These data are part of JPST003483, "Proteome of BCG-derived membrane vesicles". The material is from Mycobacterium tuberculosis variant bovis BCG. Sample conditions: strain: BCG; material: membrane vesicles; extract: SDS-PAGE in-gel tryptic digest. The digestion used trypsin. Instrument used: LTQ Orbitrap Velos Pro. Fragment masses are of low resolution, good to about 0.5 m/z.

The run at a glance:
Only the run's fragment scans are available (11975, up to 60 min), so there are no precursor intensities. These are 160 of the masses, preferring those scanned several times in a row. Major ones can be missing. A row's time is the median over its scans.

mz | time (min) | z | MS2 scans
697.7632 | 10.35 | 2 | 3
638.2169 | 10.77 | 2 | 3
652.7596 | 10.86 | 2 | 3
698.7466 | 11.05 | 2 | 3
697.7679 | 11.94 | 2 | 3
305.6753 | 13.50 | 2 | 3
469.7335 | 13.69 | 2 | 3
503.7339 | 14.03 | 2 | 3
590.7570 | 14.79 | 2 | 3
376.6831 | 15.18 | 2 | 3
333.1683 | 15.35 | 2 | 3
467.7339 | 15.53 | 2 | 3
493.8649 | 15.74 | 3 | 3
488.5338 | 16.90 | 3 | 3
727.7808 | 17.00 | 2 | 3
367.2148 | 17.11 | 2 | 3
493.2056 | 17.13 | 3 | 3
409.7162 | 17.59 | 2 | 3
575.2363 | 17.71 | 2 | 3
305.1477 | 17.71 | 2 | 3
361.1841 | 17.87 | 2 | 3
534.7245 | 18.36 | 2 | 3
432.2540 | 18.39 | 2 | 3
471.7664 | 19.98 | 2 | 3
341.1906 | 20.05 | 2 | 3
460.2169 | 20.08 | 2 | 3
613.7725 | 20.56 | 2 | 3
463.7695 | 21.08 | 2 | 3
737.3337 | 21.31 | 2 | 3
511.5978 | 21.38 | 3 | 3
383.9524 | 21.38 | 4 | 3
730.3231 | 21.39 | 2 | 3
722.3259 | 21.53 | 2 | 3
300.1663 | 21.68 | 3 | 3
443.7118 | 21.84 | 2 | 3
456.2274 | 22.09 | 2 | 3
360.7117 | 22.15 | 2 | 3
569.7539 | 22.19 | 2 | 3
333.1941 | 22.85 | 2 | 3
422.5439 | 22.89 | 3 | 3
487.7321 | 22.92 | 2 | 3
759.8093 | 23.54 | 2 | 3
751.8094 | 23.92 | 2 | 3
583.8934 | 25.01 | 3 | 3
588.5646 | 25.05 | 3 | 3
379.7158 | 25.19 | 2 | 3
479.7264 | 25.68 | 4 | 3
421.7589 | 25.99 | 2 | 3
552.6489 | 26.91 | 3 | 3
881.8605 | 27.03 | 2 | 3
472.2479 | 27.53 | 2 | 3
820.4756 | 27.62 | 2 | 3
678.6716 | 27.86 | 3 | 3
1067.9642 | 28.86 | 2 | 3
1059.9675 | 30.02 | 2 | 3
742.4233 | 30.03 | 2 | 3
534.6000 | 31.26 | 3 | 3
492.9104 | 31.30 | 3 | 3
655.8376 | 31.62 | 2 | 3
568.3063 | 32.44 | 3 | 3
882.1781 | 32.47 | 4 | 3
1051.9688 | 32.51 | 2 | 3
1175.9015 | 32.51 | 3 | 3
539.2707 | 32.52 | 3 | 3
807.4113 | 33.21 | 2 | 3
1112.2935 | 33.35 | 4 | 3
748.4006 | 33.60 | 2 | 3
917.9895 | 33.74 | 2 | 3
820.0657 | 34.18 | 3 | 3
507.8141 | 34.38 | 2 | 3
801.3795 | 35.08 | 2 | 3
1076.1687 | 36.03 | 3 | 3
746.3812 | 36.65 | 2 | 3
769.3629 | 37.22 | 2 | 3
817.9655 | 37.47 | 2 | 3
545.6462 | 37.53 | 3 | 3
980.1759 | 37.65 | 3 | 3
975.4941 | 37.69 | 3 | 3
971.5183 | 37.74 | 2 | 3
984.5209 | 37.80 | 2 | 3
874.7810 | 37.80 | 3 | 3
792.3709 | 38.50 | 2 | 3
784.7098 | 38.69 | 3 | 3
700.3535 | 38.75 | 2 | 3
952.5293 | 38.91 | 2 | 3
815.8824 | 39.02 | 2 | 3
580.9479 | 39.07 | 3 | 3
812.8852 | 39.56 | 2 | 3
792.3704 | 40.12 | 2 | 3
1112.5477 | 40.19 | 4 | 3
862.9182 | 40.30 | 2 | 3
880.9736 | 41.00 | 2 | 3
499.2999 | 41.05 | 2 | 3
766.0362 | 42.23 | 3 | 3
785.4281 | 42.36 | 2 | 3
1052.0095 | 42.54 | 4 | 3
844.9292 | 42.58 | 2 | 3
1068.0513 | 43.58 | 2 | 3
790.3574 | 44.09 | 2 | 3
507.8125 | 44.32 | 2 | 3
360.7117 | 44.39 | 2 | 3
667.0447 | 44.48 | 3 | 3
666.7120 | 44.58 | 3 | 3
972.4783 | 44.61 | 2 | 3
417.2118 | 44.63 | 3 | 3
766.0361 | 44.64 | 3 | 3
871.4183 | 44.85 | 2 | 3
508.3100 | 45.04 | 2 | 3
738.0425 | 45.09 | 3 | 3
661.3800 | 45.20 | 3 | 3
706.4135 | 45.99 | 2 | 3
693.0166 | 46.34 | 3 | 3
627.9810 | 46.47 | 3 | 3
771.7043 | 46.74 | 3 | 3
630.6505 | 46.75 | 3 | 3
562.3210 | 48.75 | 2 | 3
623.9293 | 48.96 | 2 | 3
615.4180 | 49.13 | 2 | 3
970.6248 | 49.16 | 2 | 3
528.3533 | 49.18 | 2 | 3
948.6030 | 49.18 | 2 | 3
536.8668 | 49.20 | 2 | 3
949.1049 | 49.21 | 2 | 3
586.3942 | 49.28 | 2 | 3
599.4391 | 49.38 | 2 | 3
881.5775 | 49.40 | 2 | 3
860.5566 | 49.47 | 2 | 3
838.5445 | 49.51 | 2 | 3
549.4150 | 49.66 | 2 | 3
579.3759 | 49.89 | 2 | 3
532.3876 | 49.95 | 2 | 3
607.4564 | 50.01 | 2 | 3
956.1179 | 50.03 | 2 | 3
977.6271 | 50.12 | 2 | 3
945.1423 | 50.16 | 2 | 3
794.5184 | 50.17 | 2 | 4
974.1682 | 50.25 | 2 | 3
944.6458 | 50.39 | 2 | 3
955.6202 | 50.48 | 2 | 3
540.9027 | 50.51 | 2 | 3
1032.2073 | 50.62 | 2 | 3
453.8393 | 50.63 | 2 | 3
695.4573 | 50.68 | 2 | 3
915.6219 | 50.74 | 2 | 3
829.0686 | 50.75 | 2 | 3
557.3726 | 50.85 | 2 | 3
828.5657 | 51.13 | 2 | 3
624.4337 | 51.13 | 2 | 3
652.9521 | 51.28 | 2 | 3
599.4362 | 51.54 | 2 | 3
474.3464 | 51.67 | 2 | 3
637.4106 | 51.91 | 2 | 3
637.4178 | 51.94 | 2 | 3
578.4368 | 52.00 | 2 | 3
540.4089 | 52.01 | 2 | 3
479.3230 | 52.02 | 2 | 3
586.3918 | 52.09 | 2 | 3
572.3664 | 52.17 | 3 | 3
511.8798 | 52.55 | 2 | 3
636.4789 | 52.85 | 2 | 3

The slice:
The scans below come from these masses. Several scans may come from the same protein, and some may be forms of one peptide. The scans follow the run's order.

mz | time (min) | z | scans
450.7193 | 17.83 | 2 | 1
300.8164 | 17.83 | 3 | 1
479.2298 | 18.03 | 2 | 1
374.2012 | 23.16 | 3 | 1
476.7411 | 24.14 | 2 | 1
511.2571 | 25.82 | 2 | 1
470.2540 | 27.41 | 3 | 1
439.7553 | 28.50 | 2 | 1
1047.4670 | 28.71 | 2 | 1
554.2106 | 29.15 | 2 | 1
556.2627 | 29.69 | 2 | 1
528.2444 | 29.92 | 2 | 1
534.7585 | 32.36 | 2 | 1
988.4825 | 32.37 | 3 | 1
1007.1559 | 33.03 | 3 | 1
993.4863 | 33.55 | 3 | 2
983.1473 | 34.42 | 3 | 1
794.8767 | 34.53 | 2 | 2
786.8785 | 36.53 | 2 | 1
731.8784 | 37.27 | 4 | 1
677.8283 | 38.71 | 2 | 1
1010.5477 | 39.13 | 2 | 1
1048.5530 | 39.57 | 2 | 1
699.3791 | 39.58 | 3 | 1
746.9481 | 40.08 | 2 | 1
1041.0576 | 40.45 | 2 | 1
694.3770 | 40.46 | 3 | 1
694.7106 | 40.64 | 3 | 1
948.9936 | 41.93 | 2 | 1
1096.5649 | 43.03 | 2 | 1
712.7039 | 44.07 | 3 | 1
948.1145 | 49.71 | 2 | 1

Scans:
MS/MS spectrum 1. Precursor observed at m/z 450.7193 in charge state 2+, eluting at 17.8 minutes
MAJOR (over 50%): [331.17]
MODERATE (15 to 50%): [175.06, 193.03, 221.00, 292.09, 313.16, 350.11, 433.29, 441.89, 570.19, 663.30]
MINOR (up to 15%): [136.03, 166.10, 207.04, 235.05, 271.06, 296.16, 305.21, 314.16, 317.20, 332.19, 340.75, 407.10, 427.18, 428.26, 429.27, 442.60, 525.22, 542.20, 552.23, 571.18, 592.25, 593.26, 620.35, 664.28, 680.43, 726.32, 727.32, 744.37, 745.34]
Fragment matches:
175.06  y1
331.17  y2
305.21  y4(2+)
680.43  y5
340.75  y5(2+)
221.00  b2
292.09  b3
570.19  b5
726.32  b6
313.16  y2-H2O
428.26  y3-H2O
429.27  y3-NH3
592.25  y4-NH3
296.16  y4-H2O(2+)
663.30  y5-NH3
552.23  b5-H2O
193.03  a2
427.18  a4
542.20  a5
441.89  p-H2O(2+)
136.03  Y immonium
571.18  b5 M+1
593.26  y4-NH3 M+1
664.28  y5-NH3 M+1
727.32  b6 M+1
Candidate peptides: {"GYAYDRR": "85%"}
Protein: Proteasome subunit alpha (prcA, P9WHU1)

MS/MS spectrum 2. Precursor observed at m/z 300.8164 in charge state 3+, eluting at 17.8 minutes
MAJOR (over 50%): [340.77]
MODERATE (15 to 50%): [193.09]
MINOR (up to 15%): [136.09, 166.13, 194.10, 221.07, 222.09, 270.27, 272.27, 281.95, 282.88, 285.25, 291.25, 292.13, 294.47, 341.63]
Fragment matches:
340.77  y5(2+)
281.95  y6(3+)
221.07  b2
193.09  a2
Candidate peptides: {"GYAYDRR": "90%"}
Protein: Proteasome subunit alpha (prcA, P9WHU1)

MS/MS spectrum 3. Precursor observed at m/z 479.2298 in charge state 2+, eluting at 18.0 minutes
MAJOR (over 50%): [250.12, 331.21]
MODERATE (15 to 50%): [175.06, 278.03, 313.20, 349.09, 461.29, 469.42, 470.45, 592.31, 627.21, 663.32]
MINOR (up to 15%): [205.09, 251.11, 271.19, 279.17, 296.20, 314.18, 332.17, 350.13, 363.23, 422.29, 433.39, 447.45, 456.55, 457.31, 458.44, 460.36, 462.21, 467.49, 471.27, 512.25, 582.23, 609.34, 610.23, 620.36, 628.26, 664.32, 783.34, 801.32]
Compared with scan 1, this peptide measures about 57.02 Da heavier. Shared peaks include that scan's y1 and y2. Moved by the same mass: scan 1's b2 to 278.03, b3 to 349.09, b5 to 627.21, b6 to 783.34.
Fragment matches:
175.06  y1
331.21  y2
422.29  y6(2+)
278.03  b2
349.09  b3
512.25  b4
627.21  b5
783.34  b6
313.20  y2-H2O
592.31  y4-NH3
663.32  y5-NH3
250.12  a2
350.13  b3 M+1
628.26  b5 M+1
664.32  y5-NH3 M+1
Candidate peptides: {"[+57.0215]-GYAYDRR": "90%"}
Protein: Proteasome subunit alpha (prcA, P9WHU1)

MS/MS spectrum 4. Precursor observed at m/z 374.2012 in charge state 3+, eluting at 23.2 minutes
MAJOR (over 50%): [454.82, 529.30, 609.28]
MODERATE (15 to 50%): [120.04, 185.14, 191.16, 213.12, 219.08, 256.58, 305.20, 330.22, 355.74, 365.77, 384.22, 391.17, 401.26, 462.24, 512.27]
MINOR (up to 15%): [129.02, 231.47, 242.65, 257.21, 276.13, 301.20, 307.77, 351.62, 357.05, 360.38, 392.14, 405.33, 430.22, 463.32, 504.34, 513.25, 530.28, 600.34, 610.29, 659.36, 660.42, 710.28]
Fragment matches:
276.13  y2
391.17  y3
462.24  y4
609.28  y5
305.20  y5(2+)
384.22  b4
512.27  b5
256.58  b5(2+)
659.36  b6
330.22  b6(2+)
365.77  b7(2+)
129.02  a1
120.04  F immonium
392.14  y3 M+1
463.32  y4 M+1
513.25  b5 M+1
610.29  y5 M+1
660.42  b6 M+1
Candidate peptides: {"RGGIQFADTR": "99%"}
Protein: Proteasome subunit alpha (prcA, P9WHU1)

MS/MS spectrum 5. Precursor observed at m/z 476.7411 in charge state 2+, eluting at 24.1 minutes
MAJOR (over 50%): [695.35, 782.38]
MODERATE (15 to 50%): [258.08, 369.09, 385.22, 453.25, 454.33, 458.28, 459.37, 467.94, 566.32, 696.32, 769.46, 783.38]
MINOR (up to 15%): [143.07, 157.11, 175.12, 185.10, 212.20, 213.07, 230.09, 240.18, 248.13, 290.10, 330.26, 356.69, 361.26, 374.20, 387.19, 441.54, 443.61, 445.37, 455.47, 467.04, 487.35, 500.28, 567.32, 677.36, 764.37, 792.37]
Fragment matches:
175.12  y1
290.10  y2
453.25  y3
566.32  y4
695.35  y5
782.38  y6
258.08  b2
387.19  b3
500.28  b4
157.11  y1-H2O
677.36  y5-H2O
764.37  y6-H2O
240.18  b2-H2O
369.09  b3-H2O
143.07  a1
230.09  a2
467.94  p-H2O(2+)
567.32  y4 M+1
696.32  y5 M+1
783.38  y6 M+1
Candidate peptides: {"[+57.0215]-ISELYDR": "80%"}
Protein: Proteasome subunit alpha (prcA, P9WHU1), if the peptide is right

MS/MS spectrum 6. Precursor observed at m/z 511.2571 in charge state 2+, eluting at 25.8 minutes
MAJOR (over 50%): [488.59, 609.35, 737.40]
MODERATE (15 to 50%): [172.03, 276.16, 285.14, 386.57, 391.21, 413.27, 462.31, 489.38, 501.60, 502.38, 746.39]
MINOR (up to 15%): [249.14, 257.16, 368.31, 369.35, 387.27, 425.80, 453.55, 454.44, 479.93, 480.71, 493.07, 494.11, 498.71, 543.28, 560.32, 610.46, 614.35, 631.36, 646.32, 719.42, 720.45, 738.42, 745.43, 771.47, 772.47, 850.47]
Against scan 4, this peptide measures about 99.08 Da lighter. The peaks in common include scan 4's y2, y3, y4 and y5. Moved by the same mass: that scan's b4 to 285.14 (b3 here), b5 to 413.27 (b4 here), b6 to 560.32 (b5 here).
Fragment matches:
276.16  y2
391.21  y3
462.31  y4
609.35  y5
737.40  y6
369.35  y6(2+)
850.47  y7
425.80  y7(2+)
454.44  y8(2+)
172.03  b2
285.14  b3
413.27  b4
560.32  b5
631.36  b6
746.39  b7
719.42  y6-H2O
720.45  y6-NH3
543.28  b5-NH3
614.35  b6-NH3
257.16  a3
502.38  p-H2O(2+)
610.46  y5 M+1
738.42  y6 M+1
Candidate peptides: {"[+57.0215]-GGIQFADTR": "90%"}
Protein: Proteasome subunit alpha (prcA, P9WHU1)

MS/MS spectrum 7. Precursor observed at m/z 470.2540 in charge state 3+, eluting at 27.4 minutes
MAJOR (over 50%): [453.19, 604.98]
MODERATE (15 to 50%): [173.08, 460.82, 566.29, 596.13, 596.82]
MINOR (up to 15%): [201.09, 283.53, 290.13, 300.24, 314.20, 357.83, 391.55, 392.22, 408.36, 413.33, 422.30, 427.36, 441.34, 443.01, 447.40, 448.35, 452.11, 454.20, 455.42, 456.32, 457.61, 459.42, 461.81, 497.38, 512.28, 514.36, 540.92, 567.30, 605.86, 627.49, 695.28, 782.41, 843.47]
Fragment matches:
290.13  y2
453.19  y3
566.29  y4
695.28  y5
782.41  y6
448.35  y7(2+)
540.92  y8(2+)
604.98  y9(2+)
201.09  b2
514.36  b4
627.49  b5
314.20  b5(2+)
357.83  b6(2+)
843.47  b7
422.30  b7(2+)
413.33  b7-H2O(2+)
173.08  a2
454.20  y3 M+1
567.30  y4 M+1
Candidate peptides: {"SLQK[+57.0215]ISELYDR": "70%"}
Protein: Proteasome subunit alpha (prcA, P9WHU1), if the peptide is right

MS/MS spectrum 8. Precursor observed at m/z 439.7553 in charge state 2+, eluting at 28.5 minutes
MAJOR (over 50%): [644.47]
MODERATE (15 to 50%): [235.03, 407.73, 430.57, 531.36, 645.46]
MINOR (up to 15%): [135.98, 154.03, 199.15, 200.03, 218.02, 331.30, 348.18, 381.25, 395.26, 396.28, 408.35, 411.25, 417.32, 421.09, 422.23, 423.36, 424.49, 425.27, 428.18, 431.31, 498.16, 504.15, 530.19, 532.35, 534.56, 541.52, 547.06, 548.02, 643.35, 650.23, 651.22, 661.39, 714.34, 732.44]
Fragment matches:
331.30  y3
531.36  y5
644.47  y6
396.28  y7(2+)
235.03  b2
348.18  b3
661.39  b6
732.44  b7
530.19  b5-H2O
643.35  b6-H2O
714.34  b7-H2O
218.02  y2 or b2-NH3
430.57  p-H2O(2+)
532.35  y5 M+1
645.46  y6 M+1
Candidate peptides: {"SM[+15.9949]LSLLAK": "99%"}
Protein: 2-methylcitrate synthase (prpC, I6Y9Q3)

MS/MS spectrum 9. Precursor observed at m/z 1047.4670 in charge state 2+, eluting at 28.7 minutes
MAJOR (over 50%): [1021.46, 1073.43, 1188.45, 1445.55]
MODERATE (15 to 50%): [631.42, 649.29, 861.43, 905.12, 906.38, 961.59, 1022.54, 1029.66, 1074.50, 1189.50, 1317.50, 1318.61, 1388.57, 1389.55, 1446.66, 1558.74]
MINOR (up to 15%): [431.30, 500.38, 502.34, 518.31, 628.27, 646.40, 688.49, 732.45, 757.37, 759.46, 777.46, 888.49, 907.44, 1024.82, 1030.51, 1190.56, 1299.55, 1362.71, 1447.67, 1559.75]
Fragment matches:
431.30  y4
502.34  y5
732.45  y7
861.43  y8
1073.43  y10
1188.45  y11
1317.50  y12
1388.57  y13
1445.55  y14
1558.74  y15
905.12  y17(2+)
961.59  y18(2+)
649.29  b6
777.46  b8
906.38  b9
1021.46  b10
1362.71  b13
1299.55  y12-H2O
518.31  b5-H2O
631.42  b6-H2O
688.49  b7-H2O
759.46  b8-H2O
888.49  b9-H2O
907.44  b9 M+1
1022.54  b10 M+1
1074.50  y10 M+1
1189.50  y11 M+1
1318.61  y12 M+1
1389.55  y13 M+1
1446.66  y14 M+1
1559.75  y15 M+1
Candidate peptides: {"TAISYLGAEDPDEDDAAANR": "99%"}
Protein: 2-methylcitrate synthase (prpC, I6Y9Q3)

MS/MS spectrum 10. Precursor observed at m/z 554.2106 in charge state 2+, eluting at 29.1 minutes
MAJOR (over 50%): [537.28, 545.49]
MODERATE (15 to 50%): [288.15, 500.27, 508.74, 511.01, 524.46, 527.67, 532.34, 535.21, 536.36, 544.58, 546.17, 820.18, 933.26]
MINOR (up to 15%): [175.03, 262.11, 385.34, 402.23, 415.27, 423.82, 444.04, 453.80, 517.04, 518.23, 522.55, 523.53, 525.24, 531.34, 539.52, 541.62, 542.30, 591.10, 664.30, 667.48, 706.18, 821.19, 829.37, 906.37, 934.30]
Fragment matches:
175.03  y1
288.15  y2
402.23  y3
664.30  y5
423.82  y6(2+)
262.11  b2
444.04  b3
591.10  b4
706.18  b5
820.18  b6
933.26  b7
545.49  p-H2O(2+)
821.19  b6 M+1
934.30  b7 M+1
Candidate peptides: {"FNEFDNLR, carrying an iron(III) ion in place of three protons (+52.911 Da) at an undetermined site": "90%"}
Protein: Proteasome subunit alpha (prcA, P9WHU1)

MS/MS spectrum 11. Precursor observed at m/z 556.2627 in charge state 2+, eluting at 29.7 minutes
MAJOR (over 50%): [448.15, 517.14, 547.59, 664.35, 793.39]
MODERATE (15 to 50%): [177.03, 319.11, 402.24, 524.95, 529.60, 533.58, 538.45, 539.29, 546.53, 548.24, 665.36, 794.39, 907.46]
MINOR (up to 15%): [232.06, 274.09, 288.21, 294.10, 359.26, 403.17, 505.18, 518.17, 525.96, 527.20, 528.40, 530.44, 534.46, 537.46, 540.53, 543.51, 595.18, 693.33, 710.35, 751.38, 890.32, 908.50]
Compared with scan 10, the neutral mass is about 4.10 Da heavier. The peaks in common include scan 10's y2, y3 and y5. Shifted by that mass: that scan's b3 to 448.15, b4 to 595.18, b5 to 710.35.
Fragment matches:
288.21  y2
402.24  y3
517.14  y4
664.35  y5
793.39  y6
907.46  y7
319.11  b2
448.15  b3
595.18  b4
710.35  b5
693.33  b5-NH3
177.03  a1
547.59  p-H2O(2+)
518.17  y4 M+1
665.36  y5 M+1
794.39  y6 M+1
908.50  y7 M+1
Candidate peptides: {"[+57.0215]-FNEFDNLR": "90%"}
Protein: Proteasome subunit alpha (prcA, P9WHU1)

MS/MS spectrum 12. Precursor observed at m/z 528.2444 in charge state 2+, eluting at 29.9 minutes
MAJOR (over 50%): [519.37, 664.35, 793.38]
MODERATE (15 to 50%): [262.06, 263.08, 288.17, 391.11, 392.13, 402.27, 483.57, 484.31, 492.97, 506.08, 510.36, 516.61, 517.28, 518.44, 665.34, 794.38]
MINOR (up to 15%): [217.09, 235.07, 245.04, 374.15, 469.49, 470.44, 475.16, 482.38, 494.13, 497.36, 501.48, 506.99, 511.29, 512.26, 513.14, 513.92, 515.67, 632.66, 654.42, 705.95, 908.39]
Against scan 11, this peptide measures about 56.04 Da lighter. Recurring here: that scan's y2, y3, y4, y5 and y6. Moved by the same mass: that scan's b2 to 263.08, b3 to 392.13.
Fragment matches:
288.17  y2
402.27  y3
517.28  y4
664.35  y5
793.38  y6
908.39  y7
263.08  b2
392.13  b3
245.04  b2-H2O
374.15  b3-H2O
235.07  a2
519.37  p-H2O(2+)
665.34  y5 M+1
794.38  y6 M+1
Candidate peptides: {"FN[+0.9840]EFDNLR": "90%"}
Protein: Proteasome subunit alpha (prcA, P9WHU1)

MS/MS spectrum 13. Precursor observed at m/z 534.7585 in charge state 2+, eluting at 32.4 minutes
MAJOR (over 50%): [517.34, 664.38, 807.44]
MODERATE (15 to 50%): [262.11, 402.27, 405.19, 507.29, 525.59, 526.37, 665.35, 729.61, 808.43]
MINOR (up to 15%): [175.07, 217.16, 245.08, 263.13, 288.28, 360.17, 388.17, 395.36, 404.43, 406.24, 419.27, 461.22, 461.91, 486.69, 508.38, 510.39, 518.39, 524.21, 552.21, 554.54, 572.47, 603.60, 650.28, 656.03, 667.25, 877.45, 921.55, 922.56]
Compared with scan 11, this peptide measures about 43.01 Da lighter. Shared peaks include that scan's y2, y3, y4 and y5. Moved by the same mass: scan 11's b3 to 405.19, b4 to 552.21, b5 to 667.25.
Fragment matches:
175.07  y1
288.28  y2
402.27  y3
517.34  y4
664.38  y5
807.44  y6
404.43  y6(2+)
921.55  y7
461.22  y7(2+)
262.11  b2
405.19  b3
552.21  b4
667.25  b5
395.36  y6-H2O(2+)
245.08  b2-NH3
388.17  b3-NH3
650.28  b5-NH3
877.45  b7-NH3
524.21  a4
525.59  p-H2O(2+)
406.24  b3 M+1
518.39  y4 M+1
665.35  y5 M+1
808.43  y6 M+1
922.56  y7 M+1
Candidate peptides: {"FNE[+14.0157]FDNLR": "90%"}
Protein: Proteasome subunit alpha (prcA, P9WHU1)

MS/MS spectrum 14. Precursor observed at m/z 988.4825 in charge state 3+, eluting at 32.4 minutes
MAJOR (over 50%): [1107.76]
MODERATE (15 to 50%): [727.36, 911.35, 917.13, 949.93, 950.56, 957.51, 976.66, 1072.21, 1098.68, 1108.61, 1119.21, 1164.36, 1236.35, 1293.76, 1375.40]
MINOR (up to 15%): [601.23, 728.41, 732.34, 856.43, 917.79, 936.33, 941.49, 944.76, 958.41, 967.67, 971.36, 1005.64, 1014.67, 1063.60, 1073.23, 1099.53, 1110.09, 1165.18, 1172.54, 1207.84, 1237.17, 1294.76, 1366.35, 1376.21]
Fragment matches:
727.36  y7
856.43  y8
957.51  y9
1172.54  y12
949.93  y18(2+)
1014.67  y19(2+)
1072.21  y20(2+)
1107.76  y21(2+)
1164.36  y22(2+)
1207.84  y23(2+)
1236.35  y24(2+)
1293.76  y25(2+)
1375.40  y26(2+)
936.33  b9
1119.21  b21(2+)
1005.64  y19-H2O(2+)
732.34  b7-H2O
1110.09  b21-H2O(2+)
728.41  y7 M+1
958.41  y9 M+1
Candidate peptides: {"ITYDGSIADEPHFVVM[+15.9949]GGTTEPIAN[+0.9840]ALK": "80%"}
Protein: Proteasome subunit alpha (prcA, P9WHU1), if the peptide is right

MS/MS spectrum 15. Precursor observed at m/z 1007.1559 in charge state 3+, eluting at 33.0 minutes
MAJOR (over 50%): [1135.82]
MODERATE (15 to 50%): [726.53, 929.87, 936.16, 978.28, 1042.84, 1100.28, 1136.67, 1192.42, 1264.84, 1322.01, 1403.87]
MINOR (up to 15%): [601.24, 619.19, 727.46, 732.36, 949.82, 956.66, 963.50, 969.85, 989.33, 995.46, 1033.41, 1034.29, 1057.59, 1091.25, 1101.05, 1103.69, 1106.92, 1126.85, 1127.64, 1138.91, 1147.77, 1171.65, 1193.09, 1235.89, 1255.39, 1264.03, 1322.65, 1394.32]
Fragment matches:
726.53  y7
956.66  y9
1057.59  y10
1171.65  y12
929.87  y17(2+)
978.28  y18(2+)
1042.84  y19(2+)
1100.28  y20(2+)
1135.82  y21(2+)
1192.42  y22(2+)
1235.89  y23(2+)
1264.03  y24(2+)
1322.01  y25(2+)
936.16  y26(3+)
1147.77  b21(2+)
1091.25  y20-H2O(2+)
1255.39  y24-H2O(2+)
1394.32  y26-H2O(2+)
619.19  b6-H2O
732.36  b7-H2O
727.46  y7 M+1
Candidate peptides: {"ITYDGSIADEPH[+57.0215]FVVM[+15.9949]GGTTEPIANALK": "35%"}
Protein: Proteasome subunit alpha (prcA, P9WHU1), if the peptide is right

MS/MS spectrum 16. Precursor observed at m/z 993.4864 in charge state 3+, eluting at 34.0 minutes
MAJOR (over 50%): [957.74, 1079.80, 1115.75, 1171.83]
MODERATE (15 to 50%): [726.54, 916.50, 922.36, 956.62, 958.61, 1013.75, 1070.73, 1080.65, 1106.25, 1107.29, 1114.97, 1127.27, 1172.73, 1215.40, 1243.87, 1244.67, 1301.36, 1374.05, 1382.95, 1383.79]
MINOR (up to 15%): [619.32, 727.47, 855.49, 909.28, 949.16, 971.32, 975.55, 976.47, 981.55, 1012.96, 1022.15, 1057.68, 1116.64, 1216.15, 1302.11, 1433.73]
Fragment matches:
726.54  y7
855.49  y8
956.62  y9
1057.68  y10
909.28  y17(2+)
957.74  y18(2+)
1022.15  y19(2+)
1079.80  y20(2+)
1215.40  y23(2+)
1243.87  y24(2+)
1301.36  y25(2+)
1382.95  y26(2+)
922.36  y26(3+)
1127.27  b21(2+)
1070.73  y20-H2O(2+)
619.32  b6-H2O
1114.97  y11 or y21(2+)
1171.83  y12 or y22(2+)
727.47  y7 M+1
Candidate peptides: {"ITYDGSIADEPHFVVM[+31.9898]GGTTEPIANALK": "85%"}
Protein: Proteasome subunit alpha (prcA, P9WHU1)

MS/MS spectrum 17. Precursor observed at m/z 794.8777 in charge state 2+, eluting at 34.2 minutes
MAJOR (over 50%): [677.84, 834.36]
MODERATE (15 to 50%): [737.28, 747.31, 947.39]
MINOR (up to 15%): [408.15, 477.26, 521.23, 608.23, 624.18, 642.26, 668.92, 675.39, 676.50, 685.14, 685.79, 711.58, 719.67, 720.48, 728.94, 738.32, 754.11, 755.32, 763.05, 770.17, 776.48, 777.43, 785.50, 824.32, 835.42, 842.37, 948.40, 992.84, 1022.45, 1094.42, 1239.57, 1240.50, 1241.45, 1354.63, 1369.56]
Fragment matches:
521.23  y4
747.31  y6
834.36  y7
947.39  y8
1094.42  y9
1354.63  y11
677.84  y11(2+)
642.26  b5
755.32  b6
842.37  b7
1240.50  y10-NH3
477.26  b4-H2O
624.18  b5-H2O
737.28  b6-H2O
824.32  b7-H2O
785.50  p-H2O(2+)
835.42  y7 M+1
948.40  y8 M+1
Candidate peptides: {"SFPYFISPEQAM[+15.9949]R": "99%"}
Protein: Proteasome subunit alpha (prcA, P9WHU1)

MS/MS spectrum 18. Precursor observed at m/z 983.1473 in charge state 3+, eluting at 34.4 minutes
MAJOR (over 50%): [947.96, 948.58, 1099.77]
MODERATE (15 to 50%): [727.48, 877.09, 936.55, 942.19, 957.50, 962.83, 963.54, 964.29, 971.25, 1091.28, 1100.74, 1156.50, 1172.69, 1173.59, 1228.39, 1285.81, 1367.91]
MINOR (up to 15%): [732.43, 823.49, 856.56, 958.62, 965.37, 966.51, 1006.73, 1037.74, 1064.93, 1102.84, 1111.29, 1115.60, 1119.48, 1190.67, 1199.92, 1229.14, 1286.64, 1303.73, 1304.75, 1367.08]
Compared with scan 16, this peptide measures about 31.02 Da lighter. Moved by the same mass, divided by the ion's charge: scan 16's b21(2+) to 1111.29, y18(2+) to 942.19, y19(2+) to 1006.73, y23(2+) to 1199.92, y24(2+) to 1228.39.
Fragment matches:
727.48  y7
856.56  y8
957.50  y9
1115.60  y11
1172.69  y12
1303.73  y13
942.19  y18(2+)
1006.73  y19(2+)
1099.77  y21(2+)
1156.50  y22(2+)
1199.92  y23(2+)
1228.39  y24(2+)
1285.81  y25(2+)
1367.08  y26(2+)
1111.29  b21(2+)
732.43  b7-H2O
1037.74  b20-H2O(2+)
936.55  b9 or b18-H2O(2+)
958.62  y9 M+1
1173.59  y12 M+1
1304.75  y13 M+1
Candidate peptides: {"ITYDGSIADEPHFVVMGGTTEPIAN[+0.9840]ALK": "90%"}
Protein: Proteasome subunit alpha (prcA, P9WHU1)

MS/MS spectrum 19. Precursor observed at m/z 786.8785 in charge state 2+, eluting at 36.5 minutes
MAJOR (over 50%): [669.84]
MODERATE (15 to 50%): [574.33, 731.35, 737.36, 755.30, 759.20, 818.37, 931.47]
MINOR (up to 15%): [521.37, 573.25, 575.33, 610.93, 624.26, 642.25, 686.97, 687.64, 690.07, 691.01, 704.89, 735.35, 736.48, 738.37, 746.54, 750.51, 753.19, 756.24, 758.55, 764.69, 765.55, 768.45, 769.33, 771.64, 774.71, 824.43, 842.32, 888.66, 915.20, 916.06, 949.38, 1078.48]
Relative to scan 17, this peptide measures about 16.00 Da lighter. The peaks in common include scan 17's b5, b6 and b7. Moved by the same mass, divided by the ion's charge: scan 17's y6 to 731.35, y7 to 818.37, y8 to 931.47, y9 to 1078.48, y11(2+) to 669.84.
Fragment matches:
731.35  y6
818.37  y7
931.47  y8
1078.48  y9
669.84  y11(2+)
642.25  b5
755.30  b6
842.32  b7
624.26  b5-H2O
737.36  b6-H2O
824.43  b7-H2O
738.37  b6-H2O M+1
756.24  b6 M+1
Candidate peptides: {"SFPYFISPEQAMR": "90%"}
Protein: Proteasome subunit alpha (prcA, P9WHU1)

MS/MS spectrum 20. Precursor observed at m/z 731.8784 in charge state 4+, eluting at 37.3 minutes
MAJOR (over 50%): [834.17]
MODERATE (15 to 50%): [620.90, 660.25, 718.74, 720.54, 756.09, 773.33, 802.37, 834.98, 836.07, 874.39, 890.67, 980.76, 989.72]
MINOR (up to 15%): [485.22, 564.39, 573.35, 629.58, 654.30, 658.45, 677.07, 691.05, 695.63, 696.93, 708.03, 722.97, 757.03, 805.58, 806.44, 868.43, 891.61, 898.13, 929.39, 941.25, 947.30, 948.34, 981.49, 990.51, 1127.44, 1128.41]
Fragment matches:
677.07  y12(2+)
720.54  y13(2+)
756.09  y14(2+)
805.58  y15(2+)
834.17  y16(2+)
890.67  y17(2+)
941.25  y18(2+)
989.72  y19(2+)
660.25  y19(3+)
947.30  b11
658.45  b15(2+)
708.03  b16(2+)
980.76  y19-H2O(2+)
485.22  b6-H2O
929.39  b11-H2O
1127.44  b13-H2O
948.34  b11 M+1
Candidate peptides: {"AGSADTSGGDQPTLGVASLEVAVLDANRPR": "90%"}
Protein: Proteasome subunit alpha (prcA, P9WHU1)

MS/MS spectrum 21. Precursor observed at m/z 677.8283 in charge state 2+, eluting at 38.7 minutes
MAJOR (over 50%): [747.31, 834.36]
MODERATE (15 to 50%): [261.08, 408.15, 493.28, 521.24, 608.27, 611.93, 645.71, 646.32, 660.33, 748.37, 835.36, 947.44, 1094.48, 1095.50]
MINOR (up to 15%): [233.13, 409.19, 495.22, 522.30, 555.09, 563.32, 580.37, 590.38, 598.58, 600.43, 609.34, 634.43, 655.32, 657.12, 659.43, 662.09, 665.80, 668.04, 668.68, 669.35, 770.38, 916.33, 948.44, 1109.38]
Relative to scan 17, the neutral mass is about 234.10 Da lighter. The peaks in common include that scan's y6, y7, y8 and y9. Shifted by that mass: scan 17's b5 to 408.15 (b3 here), b7 to 608.27 (b5 here).
Fragment matches:
747.31  y6
834.36  y7
947.44  y8
1094.48  y9
261.08  b2
408.15  b3
608.27  b5
590.38  b5-H2O
233.13  a2
493.28  a4
521.24  y4 or b4
668.68  p-H2O(2+)
409.19  b3 M+1
609.34  b5 M+1
748.37  y6 M+1
835.36  y7 M+1
948.44  y8 M+1
1095.50  y9 M+1
Candidate peptides: {"PYFISPEQAM[+15.9949]R": "98%"}
Protein: Proteasome subunit alpha (prcA, P9WHU1)

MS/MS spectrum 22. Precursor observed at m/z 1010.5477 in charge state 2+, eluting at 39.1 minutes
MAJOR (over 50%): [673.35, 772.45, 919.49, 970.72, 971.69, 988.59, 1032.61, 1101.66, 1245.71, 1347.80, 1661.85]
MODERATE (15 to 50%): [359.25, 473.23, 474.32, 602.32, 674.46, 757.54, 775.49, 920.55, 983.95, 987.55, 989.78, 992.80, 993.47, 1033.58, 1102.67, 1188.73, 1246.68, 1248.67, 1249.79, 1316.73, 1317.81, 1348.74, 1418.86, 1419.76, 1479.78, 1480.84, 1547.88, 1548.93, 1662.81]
Fragment matches:
359.25  y3
473.23  y4
602.32  y5
673.35  y6
772.45  y7
919.49  y8
1032.61  y9
1188.73  y11
1245.71  y12
1316.73  y13
1479.78  y14
775.49  b8
988.59  b11
1101.66  b12
1248.67  b13
1347.80  b14
1418.86  b15
1547.88  b16
1661.85  b17
757.54  b8-H2O
474.32  y4 M+1
674.46  y6 M+1
920.55  y8 M+1
989.78  b11 M+1
1033.58  y9 M+1
1102.67  b12 M+1
1246.68  y12 M+1
1249.79  b13 M+1
1317.81  y13 M+1
1348.74  b14 M+1
1419.76  b15 M+1
1480.84  y14 M+1
1548.93  b16 M+1
1662.81  b17 M+1
Candidate peptides: {"SVVALAYAGGVLFVAENPSR": "99%"}
Protein: Proteasome subunit alpha (prcA, P9WHU1)

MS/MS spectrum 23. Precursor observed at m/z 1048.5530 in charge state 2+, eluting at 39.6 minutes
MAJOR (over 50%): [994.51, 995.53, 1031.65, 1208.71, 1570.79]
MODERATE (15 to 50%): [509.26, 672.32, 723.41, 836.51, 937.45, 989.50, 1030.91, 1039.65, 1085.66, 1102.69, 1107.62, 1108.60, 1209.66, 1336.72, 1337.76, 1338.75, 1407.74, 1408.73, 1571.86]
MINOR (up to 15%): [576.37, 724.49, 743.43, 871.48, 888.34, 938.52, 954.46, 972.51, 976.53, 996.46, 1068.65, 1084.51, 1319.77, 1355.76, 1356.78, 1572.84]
Fragment matches:
576.37  y5
723.41  y6
836.51  y7
937.45  y8
994.51  y9
1107.62  y10
1208.71  y11
1336.72  y12
1407.74  y13
1570.79  y14
888.34  b8
989.50  b9
1102.69  b10
976.53  y9-H2O
1319.77  y12-NH3
509.26  b5-NH3
672.32  b6-NH3
743.43  b7-NH3
871.48  b8-NH3
972.51  b9-NH3
1084.51  b10-H2O
1085.66  b10-NH3
1355.76  b13-H2O
1039.65  p-H2O(2+)
724.49  y6 M+1
938.52  y8 M+1
995.53  y9 M+1
1108.60  y10 M+1
1209.66  y11 M+1
1337.76  y12 M+1
1356.78  b13-H2O M+1
1408.73  y13 M+1
1571.86  y14 M+1
Candidate peptides: {"QLANVYAQTLGTIFTEQAK": "99%"}
Protein: Proteasome subunit alpha (prcA, P9WHU1)

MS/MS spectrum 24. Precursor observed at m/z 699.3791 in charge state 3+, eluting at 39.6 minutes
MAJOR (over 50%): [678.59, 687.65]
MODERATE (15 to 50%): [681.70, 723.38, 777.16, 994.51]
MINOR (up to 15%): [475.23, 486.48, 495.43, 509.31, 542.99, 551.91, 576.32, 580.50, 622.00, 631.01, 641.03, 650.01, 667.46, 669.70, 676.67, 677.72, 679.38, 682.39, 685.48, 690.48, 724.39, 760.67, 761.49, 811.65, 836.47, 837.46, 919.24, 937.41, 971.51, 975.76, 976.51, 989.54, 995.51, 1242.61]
The same neutral mass as scan 23, at another charge and at about the same time. The peaks in common include that scan's b9, y5, y6, y7, y8 and y9.
Fragment matches:
475.23  y4
576.32  y5
723.38  y6
836.47  y7
937.41  y8
994.51  y9
989.54  b9
495.43  b9(2+)
551.91  b10(2+)
580.50  b11(2+)
631.01  b12(2+)
687.65  b13(2+)
811.65  b15(2+)
777.16  y14-H2O(2+)
509.31  b5-NH3
971.51  b9-H2O
542.99  b10-H2O(2+)
1242.61  b12-H2O
622.00  b12-H2O(2+)
678.59  b13-H2O(2+)
975.76  b18(2+) or y18-H2O(2+)
724.39  y6 M+1
837.46  y7 M+1
995.51  y9 M+1
Candidate peptides: {"QLANVYAQTLGTIFTEQAK": "90%"}
Protein: Proteasome subunit alpha (prcA, P9WHU1)

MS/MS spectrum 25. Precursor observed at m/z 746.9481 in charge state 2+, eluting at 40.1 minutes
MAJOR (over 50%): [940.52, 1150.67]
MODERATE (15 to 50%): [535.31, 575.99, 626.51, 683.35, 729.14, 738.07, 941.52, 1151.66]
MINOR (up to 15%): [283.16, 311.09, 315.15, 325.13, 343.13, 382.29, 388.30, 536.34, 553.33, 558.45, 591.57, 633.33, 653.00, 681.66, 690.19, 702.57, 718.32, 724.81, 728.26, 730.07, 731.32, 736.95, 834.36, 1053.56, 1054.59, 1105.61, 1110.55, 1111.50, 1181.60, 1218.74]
Fragment matches:
388.30  y4
558.45  y6
940.52  y9
1053.56  y10
1150.67  y11
575.99  y11(2+)
626.51  y12(2+)
343.13  b4
553.33  b6
1105.61  b11
1218.74  b12
653.00  y13-H2O(2+)
325.13  b4-H2O
535.31  b6-H2O
633.33  b7-NH3
731.32  b8-H2O
315.15  a4
738.07  p-H2O(2+)
536.34  b6-H2O M+1
941.52  y9 M+1
1054.59  y10 M+1
1151.66  y11 M+1
Candidate peptides: {"LGATPLPVWGIIAGK": "99%"}
Protein: ABC transporter permease (A4S10_01544, A0A045HKC7)

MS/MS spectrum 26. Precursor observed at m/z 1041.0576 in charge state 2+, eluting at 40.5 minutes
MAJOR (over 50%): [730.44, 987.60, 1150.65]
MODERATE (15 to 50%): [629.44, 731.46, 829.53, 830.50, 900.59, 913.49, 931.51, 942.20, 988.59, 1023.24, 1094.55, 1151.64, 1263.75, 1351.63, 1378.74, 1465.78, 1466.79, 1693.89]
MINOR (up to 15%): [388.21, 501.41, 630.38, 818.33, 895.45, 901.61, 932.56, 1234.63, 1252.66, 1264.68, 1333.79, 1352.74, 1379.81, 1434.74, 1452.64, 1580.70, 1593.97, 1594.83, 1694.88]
Fragment matches:
388.21  y4
501.41  y5
629.44  y7
730.44  y8
829.53  y9
900.59  y10
987.60  y11
1150.65  y12
1263.75  y13
1378.74  y14
1465.78  y15
1593.97  y16
1694.88  y17
942.20  y19(2+)
818.33  b8
931.51  b9
1094.55  b10
1252.66  b12
1351.63  b13
1452.64  b14
1580.70  b16
1693.89  b17
913.49  b9-H2O
1234.63  b12-H2O
1434.74  b14-H2O
630.38  y7 M+1
731.46  y8 M+1
830.50  y9 M+1
901.61  y10 M+1
932.56  b9 M+1
988.59  y11 M+1
1151.64  y12 M+1
1264.68  y13 M+1
1352.74  b13 M+1
1379.81  y14 M+1
1466.79  y15 M+1
1594.83  y16 M+1
Candidate peptides: {"VVTSTQSDIYSAVTGAIGALK": "99%"}
Protein: 2-methylcitrate synthase (prpC, I6Y9Q3)

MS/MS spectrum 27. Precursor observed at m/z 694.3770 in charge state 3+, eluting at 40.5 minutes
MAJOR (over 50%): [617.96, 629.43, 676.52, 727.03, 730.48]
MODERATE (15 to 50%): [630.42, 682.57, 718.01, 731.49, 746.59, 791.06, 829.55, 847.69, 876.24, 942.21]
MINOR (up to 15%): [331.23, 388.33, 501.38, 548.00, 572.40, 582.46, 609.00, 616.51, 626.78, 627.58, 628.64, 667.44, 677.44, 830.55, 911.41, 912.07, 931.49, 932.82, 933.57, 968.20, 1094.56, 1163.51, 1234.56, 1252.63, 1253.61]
The same neutral mass as scan 26, at another charge and at about the same time. Recurring here: scan 26's b10, b12, y4, y5, y7, y8, y9 and y19(2+).
Fragment matches:
331.23  y3
388.33  y4
501.38  y5
572.40  y6
629.43  y7
730.48  y8
829.55  y9
942.21  y19(2+)
616.51  b6
931.49  b9
1094.56  b10
548.00  b10(2+)
1252.63  b12
626.78  b12(2+)
676.52  b13(2+)
727.03  b14(2+)
791.06  b16(2+)
847.69  b17(2+)
876.24  b18(2+)
911.41  b19(2+)
968.20  b20(2+)
1163.51  b11-H2O
582.46  b11-H2O(2+)
1234.56  b12-H2O
617.96  b12-H2O(2+)
667.44  b13-H2O(2+)
718.01  b14-H2O(2+)
746.59  b15-H2O(2+)
630.42  y7 M+1
731.49  y8 M+1
830.55  y9 M+1
1253.61  b12 M+1
Candidate peptides: {"VVTSTQSDIYSAVTGAIGALK": "99%"}
Protein: 2-methylcitrate synthase (prpC, I6Y9Q3)

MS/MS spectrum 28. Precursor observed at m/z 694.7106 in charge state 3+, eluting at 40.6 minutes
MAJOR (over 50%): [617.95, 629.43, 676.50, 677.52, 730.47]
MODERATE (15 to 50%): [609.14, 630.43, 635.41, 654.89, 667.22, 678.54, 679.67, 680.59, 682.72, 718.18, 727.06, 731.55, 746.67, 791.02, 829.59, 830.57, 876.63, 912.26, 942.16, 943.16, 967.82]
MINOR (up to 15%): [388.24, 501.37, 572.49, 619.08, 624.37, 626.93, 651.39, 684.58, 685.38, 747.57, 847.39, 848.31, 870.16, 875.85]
Fragment matches:
388.24  y4
501.37  y5
572.49  y6
629.43  y7
730.47  y8
829.59  y9
942.16  y19(2+)
626.93  b12(2+)
676.50  b13(2+)
727.06  b14(2+)
791.02  b16(2+)
847.39  b17(2+)
875.85  b18(2+)
685.38  b7-H2O
617.95  b12-H2O(2+)
630.43  y7 M+1
731.55  y8 M+1
Candidate peptides: {"VVTSTQSDIYSAVTGAIGALK at M+1": "90%"}
Protein: 2-methylcitrate synthase (prpC, I6Y9Q3)

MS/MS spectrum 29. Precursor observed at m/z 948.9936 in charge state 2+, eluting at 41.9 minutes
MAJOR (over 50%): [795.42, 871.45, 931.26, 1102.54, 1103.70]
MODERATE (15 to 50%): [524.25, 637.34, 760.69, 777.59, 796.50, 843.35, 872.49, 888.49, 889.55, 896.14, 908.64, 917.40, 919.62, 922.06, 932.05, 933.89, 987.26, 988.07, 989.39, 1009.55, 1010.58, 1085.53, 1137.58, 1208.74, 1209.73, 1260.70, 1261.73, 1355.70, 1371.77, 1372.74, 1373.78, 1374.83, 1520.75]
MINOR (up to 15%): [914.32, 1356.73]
Compared with scan 23, this peptide measures about 199.12 Da lighter. Recurring here: that scan's b8, b9 and b10. Moved by the same mass: that scan's y6 to 524.25 (y4 here), y7 to 637.34 (y5 here), y9 to 795.42 (y7 here), y10 to 908.64 (y8 here), y11 to 1009.55 (y9 here).
Fragment matches:
524.25  y4
637.34  y5
795.42  y7
908.64  y8
1009.55  y9
1137.58  y10
1208.74  y11
1371.77  y12
888.49  b8
989.39  b9
1102.54  b10
1260.70  b12
1373.78  b13
1520.75  b14
871.45  b8-NH3
1085.53  b10-NH3
1355.70  b13-H2O
796.50  y7 M+1
872.49  b8-NH3 M+1
889.55  b8 M+1
1010.58  y9 M+1
1103.70  b10 M+1
1209.73  y11 M+1
1261.73  b12 M+1
1372.74  y12 M+1
1374.83  b13 M+1
Candidate peptides: {"QLANVYAQTLGTIFTEQ": "99%"}
Protein: Proteasome subunit alpha (prcA, P9WHU1)

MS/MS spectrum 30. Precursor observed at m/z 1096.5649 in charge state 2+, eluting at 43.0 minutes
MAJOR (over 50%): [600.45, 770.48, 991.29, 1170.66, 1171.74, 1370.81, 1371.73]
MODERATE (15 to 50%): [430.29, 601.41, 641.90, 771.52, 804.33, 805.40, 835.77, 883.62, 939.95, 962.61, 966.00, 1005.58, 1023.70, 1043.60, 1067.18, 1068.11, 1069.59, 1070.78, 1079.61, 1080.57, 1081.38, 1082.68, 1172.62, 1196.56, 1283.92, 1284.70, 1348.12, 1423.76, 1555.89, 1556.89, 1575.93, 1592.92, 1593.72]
Fragment matches:
430.29  y4
600.45  y6
770.48  y8
883.62  y9
1069.59  y11
1170.66  y12
1283.92  y13
1370.81  y14
1555.89  y16
1592.92  b15
1423.76  y15-H2O
804.33  b7-H2O
601.41  y6 M+1
771.52  y8 M+1
1171.74  y12 M+1
1371.73  y14 M+1
1556.89  y16 M+1
Candidate peptides: {"[+57.0215]-ESYAENASLTDALGIAVAALR": "20%", "ESYAE[+57.0215]NASLTDALGIAVAALR": "5%", "E[+57.0215]SYAENASLTDALGIAVAALR": "5%"}
Protein: a variant or close relative of Proteasome subunit alpha (prcA, P9WHU1), if the peptide is right

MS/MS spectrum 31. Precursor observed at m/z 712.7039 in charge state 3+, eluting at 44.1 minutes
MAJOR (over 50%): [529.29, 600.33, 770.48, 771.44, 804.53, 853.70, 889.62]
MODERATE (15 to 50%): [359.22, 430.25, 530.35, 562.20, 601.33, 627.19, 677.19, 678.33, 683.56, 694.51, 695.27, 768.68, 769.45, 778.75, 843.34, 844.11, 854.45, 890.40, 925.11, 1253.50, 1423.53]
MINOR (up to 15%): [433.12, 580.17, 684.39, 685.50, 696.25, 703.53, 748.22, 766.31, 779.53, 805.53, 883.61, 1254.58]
Fragment matches:
359.22  y3
430.25  y4
529.29  y5
600.33  y6
770.48  y8
883.61  y9
778.75  y16(2+)
843.34  y17(2+)
580.17  b5
766.31  b7
1253.50  b12
627.19  b12(2+)
1423.53  b14
768.68  b15(2+)
804.53  b16(2+)
853.70  b17(2+)
889.62  b18(2+)
925.11  b19(2+)
433.12  b4-H2O
562.20  b5-H2O
677.19  b6-H2O
748.22  b7-H2O
703.53  b14-H2O(2+)
530.35  y5 M+1
601.33  y6 M+1
678.33  b6-H2O M+1
771.44  y8 M+1
1254.58  b12 M+1
Candidate peptides: {"ESYAEN[+0.9840]ASLTDALGIAVAALR": "95%"}
Protein: a variant or close relative of Proteasome subunit alpha (prcA, P9WHU1)

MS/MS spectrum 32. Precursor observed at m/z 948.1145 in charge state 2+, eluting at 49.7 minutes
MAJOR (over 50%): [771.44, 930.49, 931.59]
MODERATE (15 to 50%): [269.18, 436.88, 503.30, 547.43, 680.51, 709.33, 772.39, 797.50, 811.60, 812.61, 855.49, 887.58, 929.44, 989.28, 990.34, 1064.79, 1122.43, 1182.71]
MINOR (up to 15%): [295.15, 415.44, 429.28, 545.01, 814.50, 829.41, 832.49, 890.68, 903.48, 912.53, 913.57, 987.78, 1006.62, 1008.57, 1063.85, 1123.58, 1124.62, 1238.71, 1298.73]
Fragment matches: none
Candidate peptides: not identified

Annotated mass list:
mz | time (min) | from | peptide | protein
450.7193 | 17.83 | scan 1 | GYAYDRR | prcA
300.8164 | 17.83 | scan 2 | GYAYDRR | prcA
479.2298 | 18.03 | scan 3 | [+57.0215]-GYAYDRR | prcA
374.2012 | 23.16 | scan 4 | RGGIQFADTR | prcA
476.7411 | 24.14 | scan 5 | [+57.0215]-ISELYDR (uncertain) | prcA, if the peptide is right
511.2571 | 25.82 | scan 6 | [+57.0215]-GGIQFADTR | prcA
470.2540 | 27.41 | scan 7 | SLQK[+57.0215]ISELYDR (uncertain) | prcA, if the peptide is right
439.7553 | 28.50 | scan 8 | SM[+15.9949]LSLLAK | prpC
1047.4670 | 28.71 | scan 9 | TAISYLGAEDPDEDDAAANR | prpC
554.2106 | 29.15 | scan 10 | FNEFDNLR plus an iron(III) ion in place of three protons (+52.911 Da), site not determined | prcA
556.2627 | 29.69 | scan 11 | [+57.0215]-FNEFDNLR | prcA
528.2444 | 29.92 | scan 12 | FN[+0.9840]EFDNLR | prcA
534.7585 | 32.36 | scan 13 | FNE[+14.0157]FDNLR | prcA
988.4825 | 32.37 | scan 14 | ITYDGSIADEPHFVVM[+15.9949]GGTTEPIAN[+0.9840]ALK (uncertain) | prcA, if the peptide is right
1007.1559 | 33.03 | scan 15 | ITYDGSIADEPH[+57.0215]FVVM[+15.9949]GGTTEPIANALK (only a guess) | prcA, if the peptide is right
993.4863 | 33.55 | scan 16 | ITYDGSIADEPHFVVM[+31.9898]GGTTEPIANALK | prcA
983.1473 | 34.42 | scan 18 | ITYDGSIADEPHFVVMGGTTEPIAN[+0.9840]ALK | prcA
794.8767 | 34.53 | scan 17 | SFPYFISPEQAM[+15.9949]R | prcA
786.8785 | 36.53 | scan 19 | SFPYFISPEQAMR | prcA
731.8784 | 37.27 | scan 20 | AGSADTSGGDQPTLGVASLEVAVLDANRPR | prcA
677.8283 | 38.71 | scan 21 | PYFISPEQAM[+15.9949]R | prcA
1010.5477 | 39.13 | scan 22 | SVVALAYAGGVLFVAENPSR | prcA
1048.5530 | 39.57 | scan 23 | QLANVYAQTLGTIFTEQAK | prcA
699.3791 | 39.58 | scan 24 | QLANVYAQTLGTIFTEQAK | prcA
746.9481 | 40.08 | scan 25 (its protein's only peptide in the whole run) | LGATPLPVWGIIAGK | ABC transporter permease (A0A045HKC7) (rests on one peptide)
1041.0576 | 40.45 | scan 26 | VVTSTQSDIYSAVTGAIGALK | prpC
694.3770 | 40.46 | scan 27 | VVTSTQSDIYSAVTGAIGALK | prpC
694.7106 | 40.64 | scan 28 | VVTSTQSDIYSAVTGAIGALK at M+1 | prpC
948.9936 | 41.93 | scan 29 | QLANVYAQTLGTIFTEQ | prcA
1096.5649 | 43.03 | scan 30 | [+57.0215]-ESYAENASLTDALGIAVAALR (only a guess) | a variant or close relative of prcA, if the peptide is right
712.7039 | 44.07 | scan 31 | ESYAEN[+0.9840]ASLTDALGIAVAALR | a variant or close relative of prcA
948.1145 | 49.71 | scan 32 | unlabelled | -

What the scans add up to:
- Scans 1, 2, 3, 4, 6, 10, 11, 12, 13, 16, 17, 18, 19, 20, 21, 22, 23, 24, 29 and 31: 12 peptides of Proteasome subunit alpha (prcA, P9WHU1) or of its close relatives. Scans 5, 7, 14, 15 and 30 may belong here too.
- Scans 8, 9, 26, 27 and 28: 3 peptides of 2-methylcitrate synthase (prpC, I6Y9Q3). These scans cover residues 102-109, 122-141 and 218-238 of its 393 residues.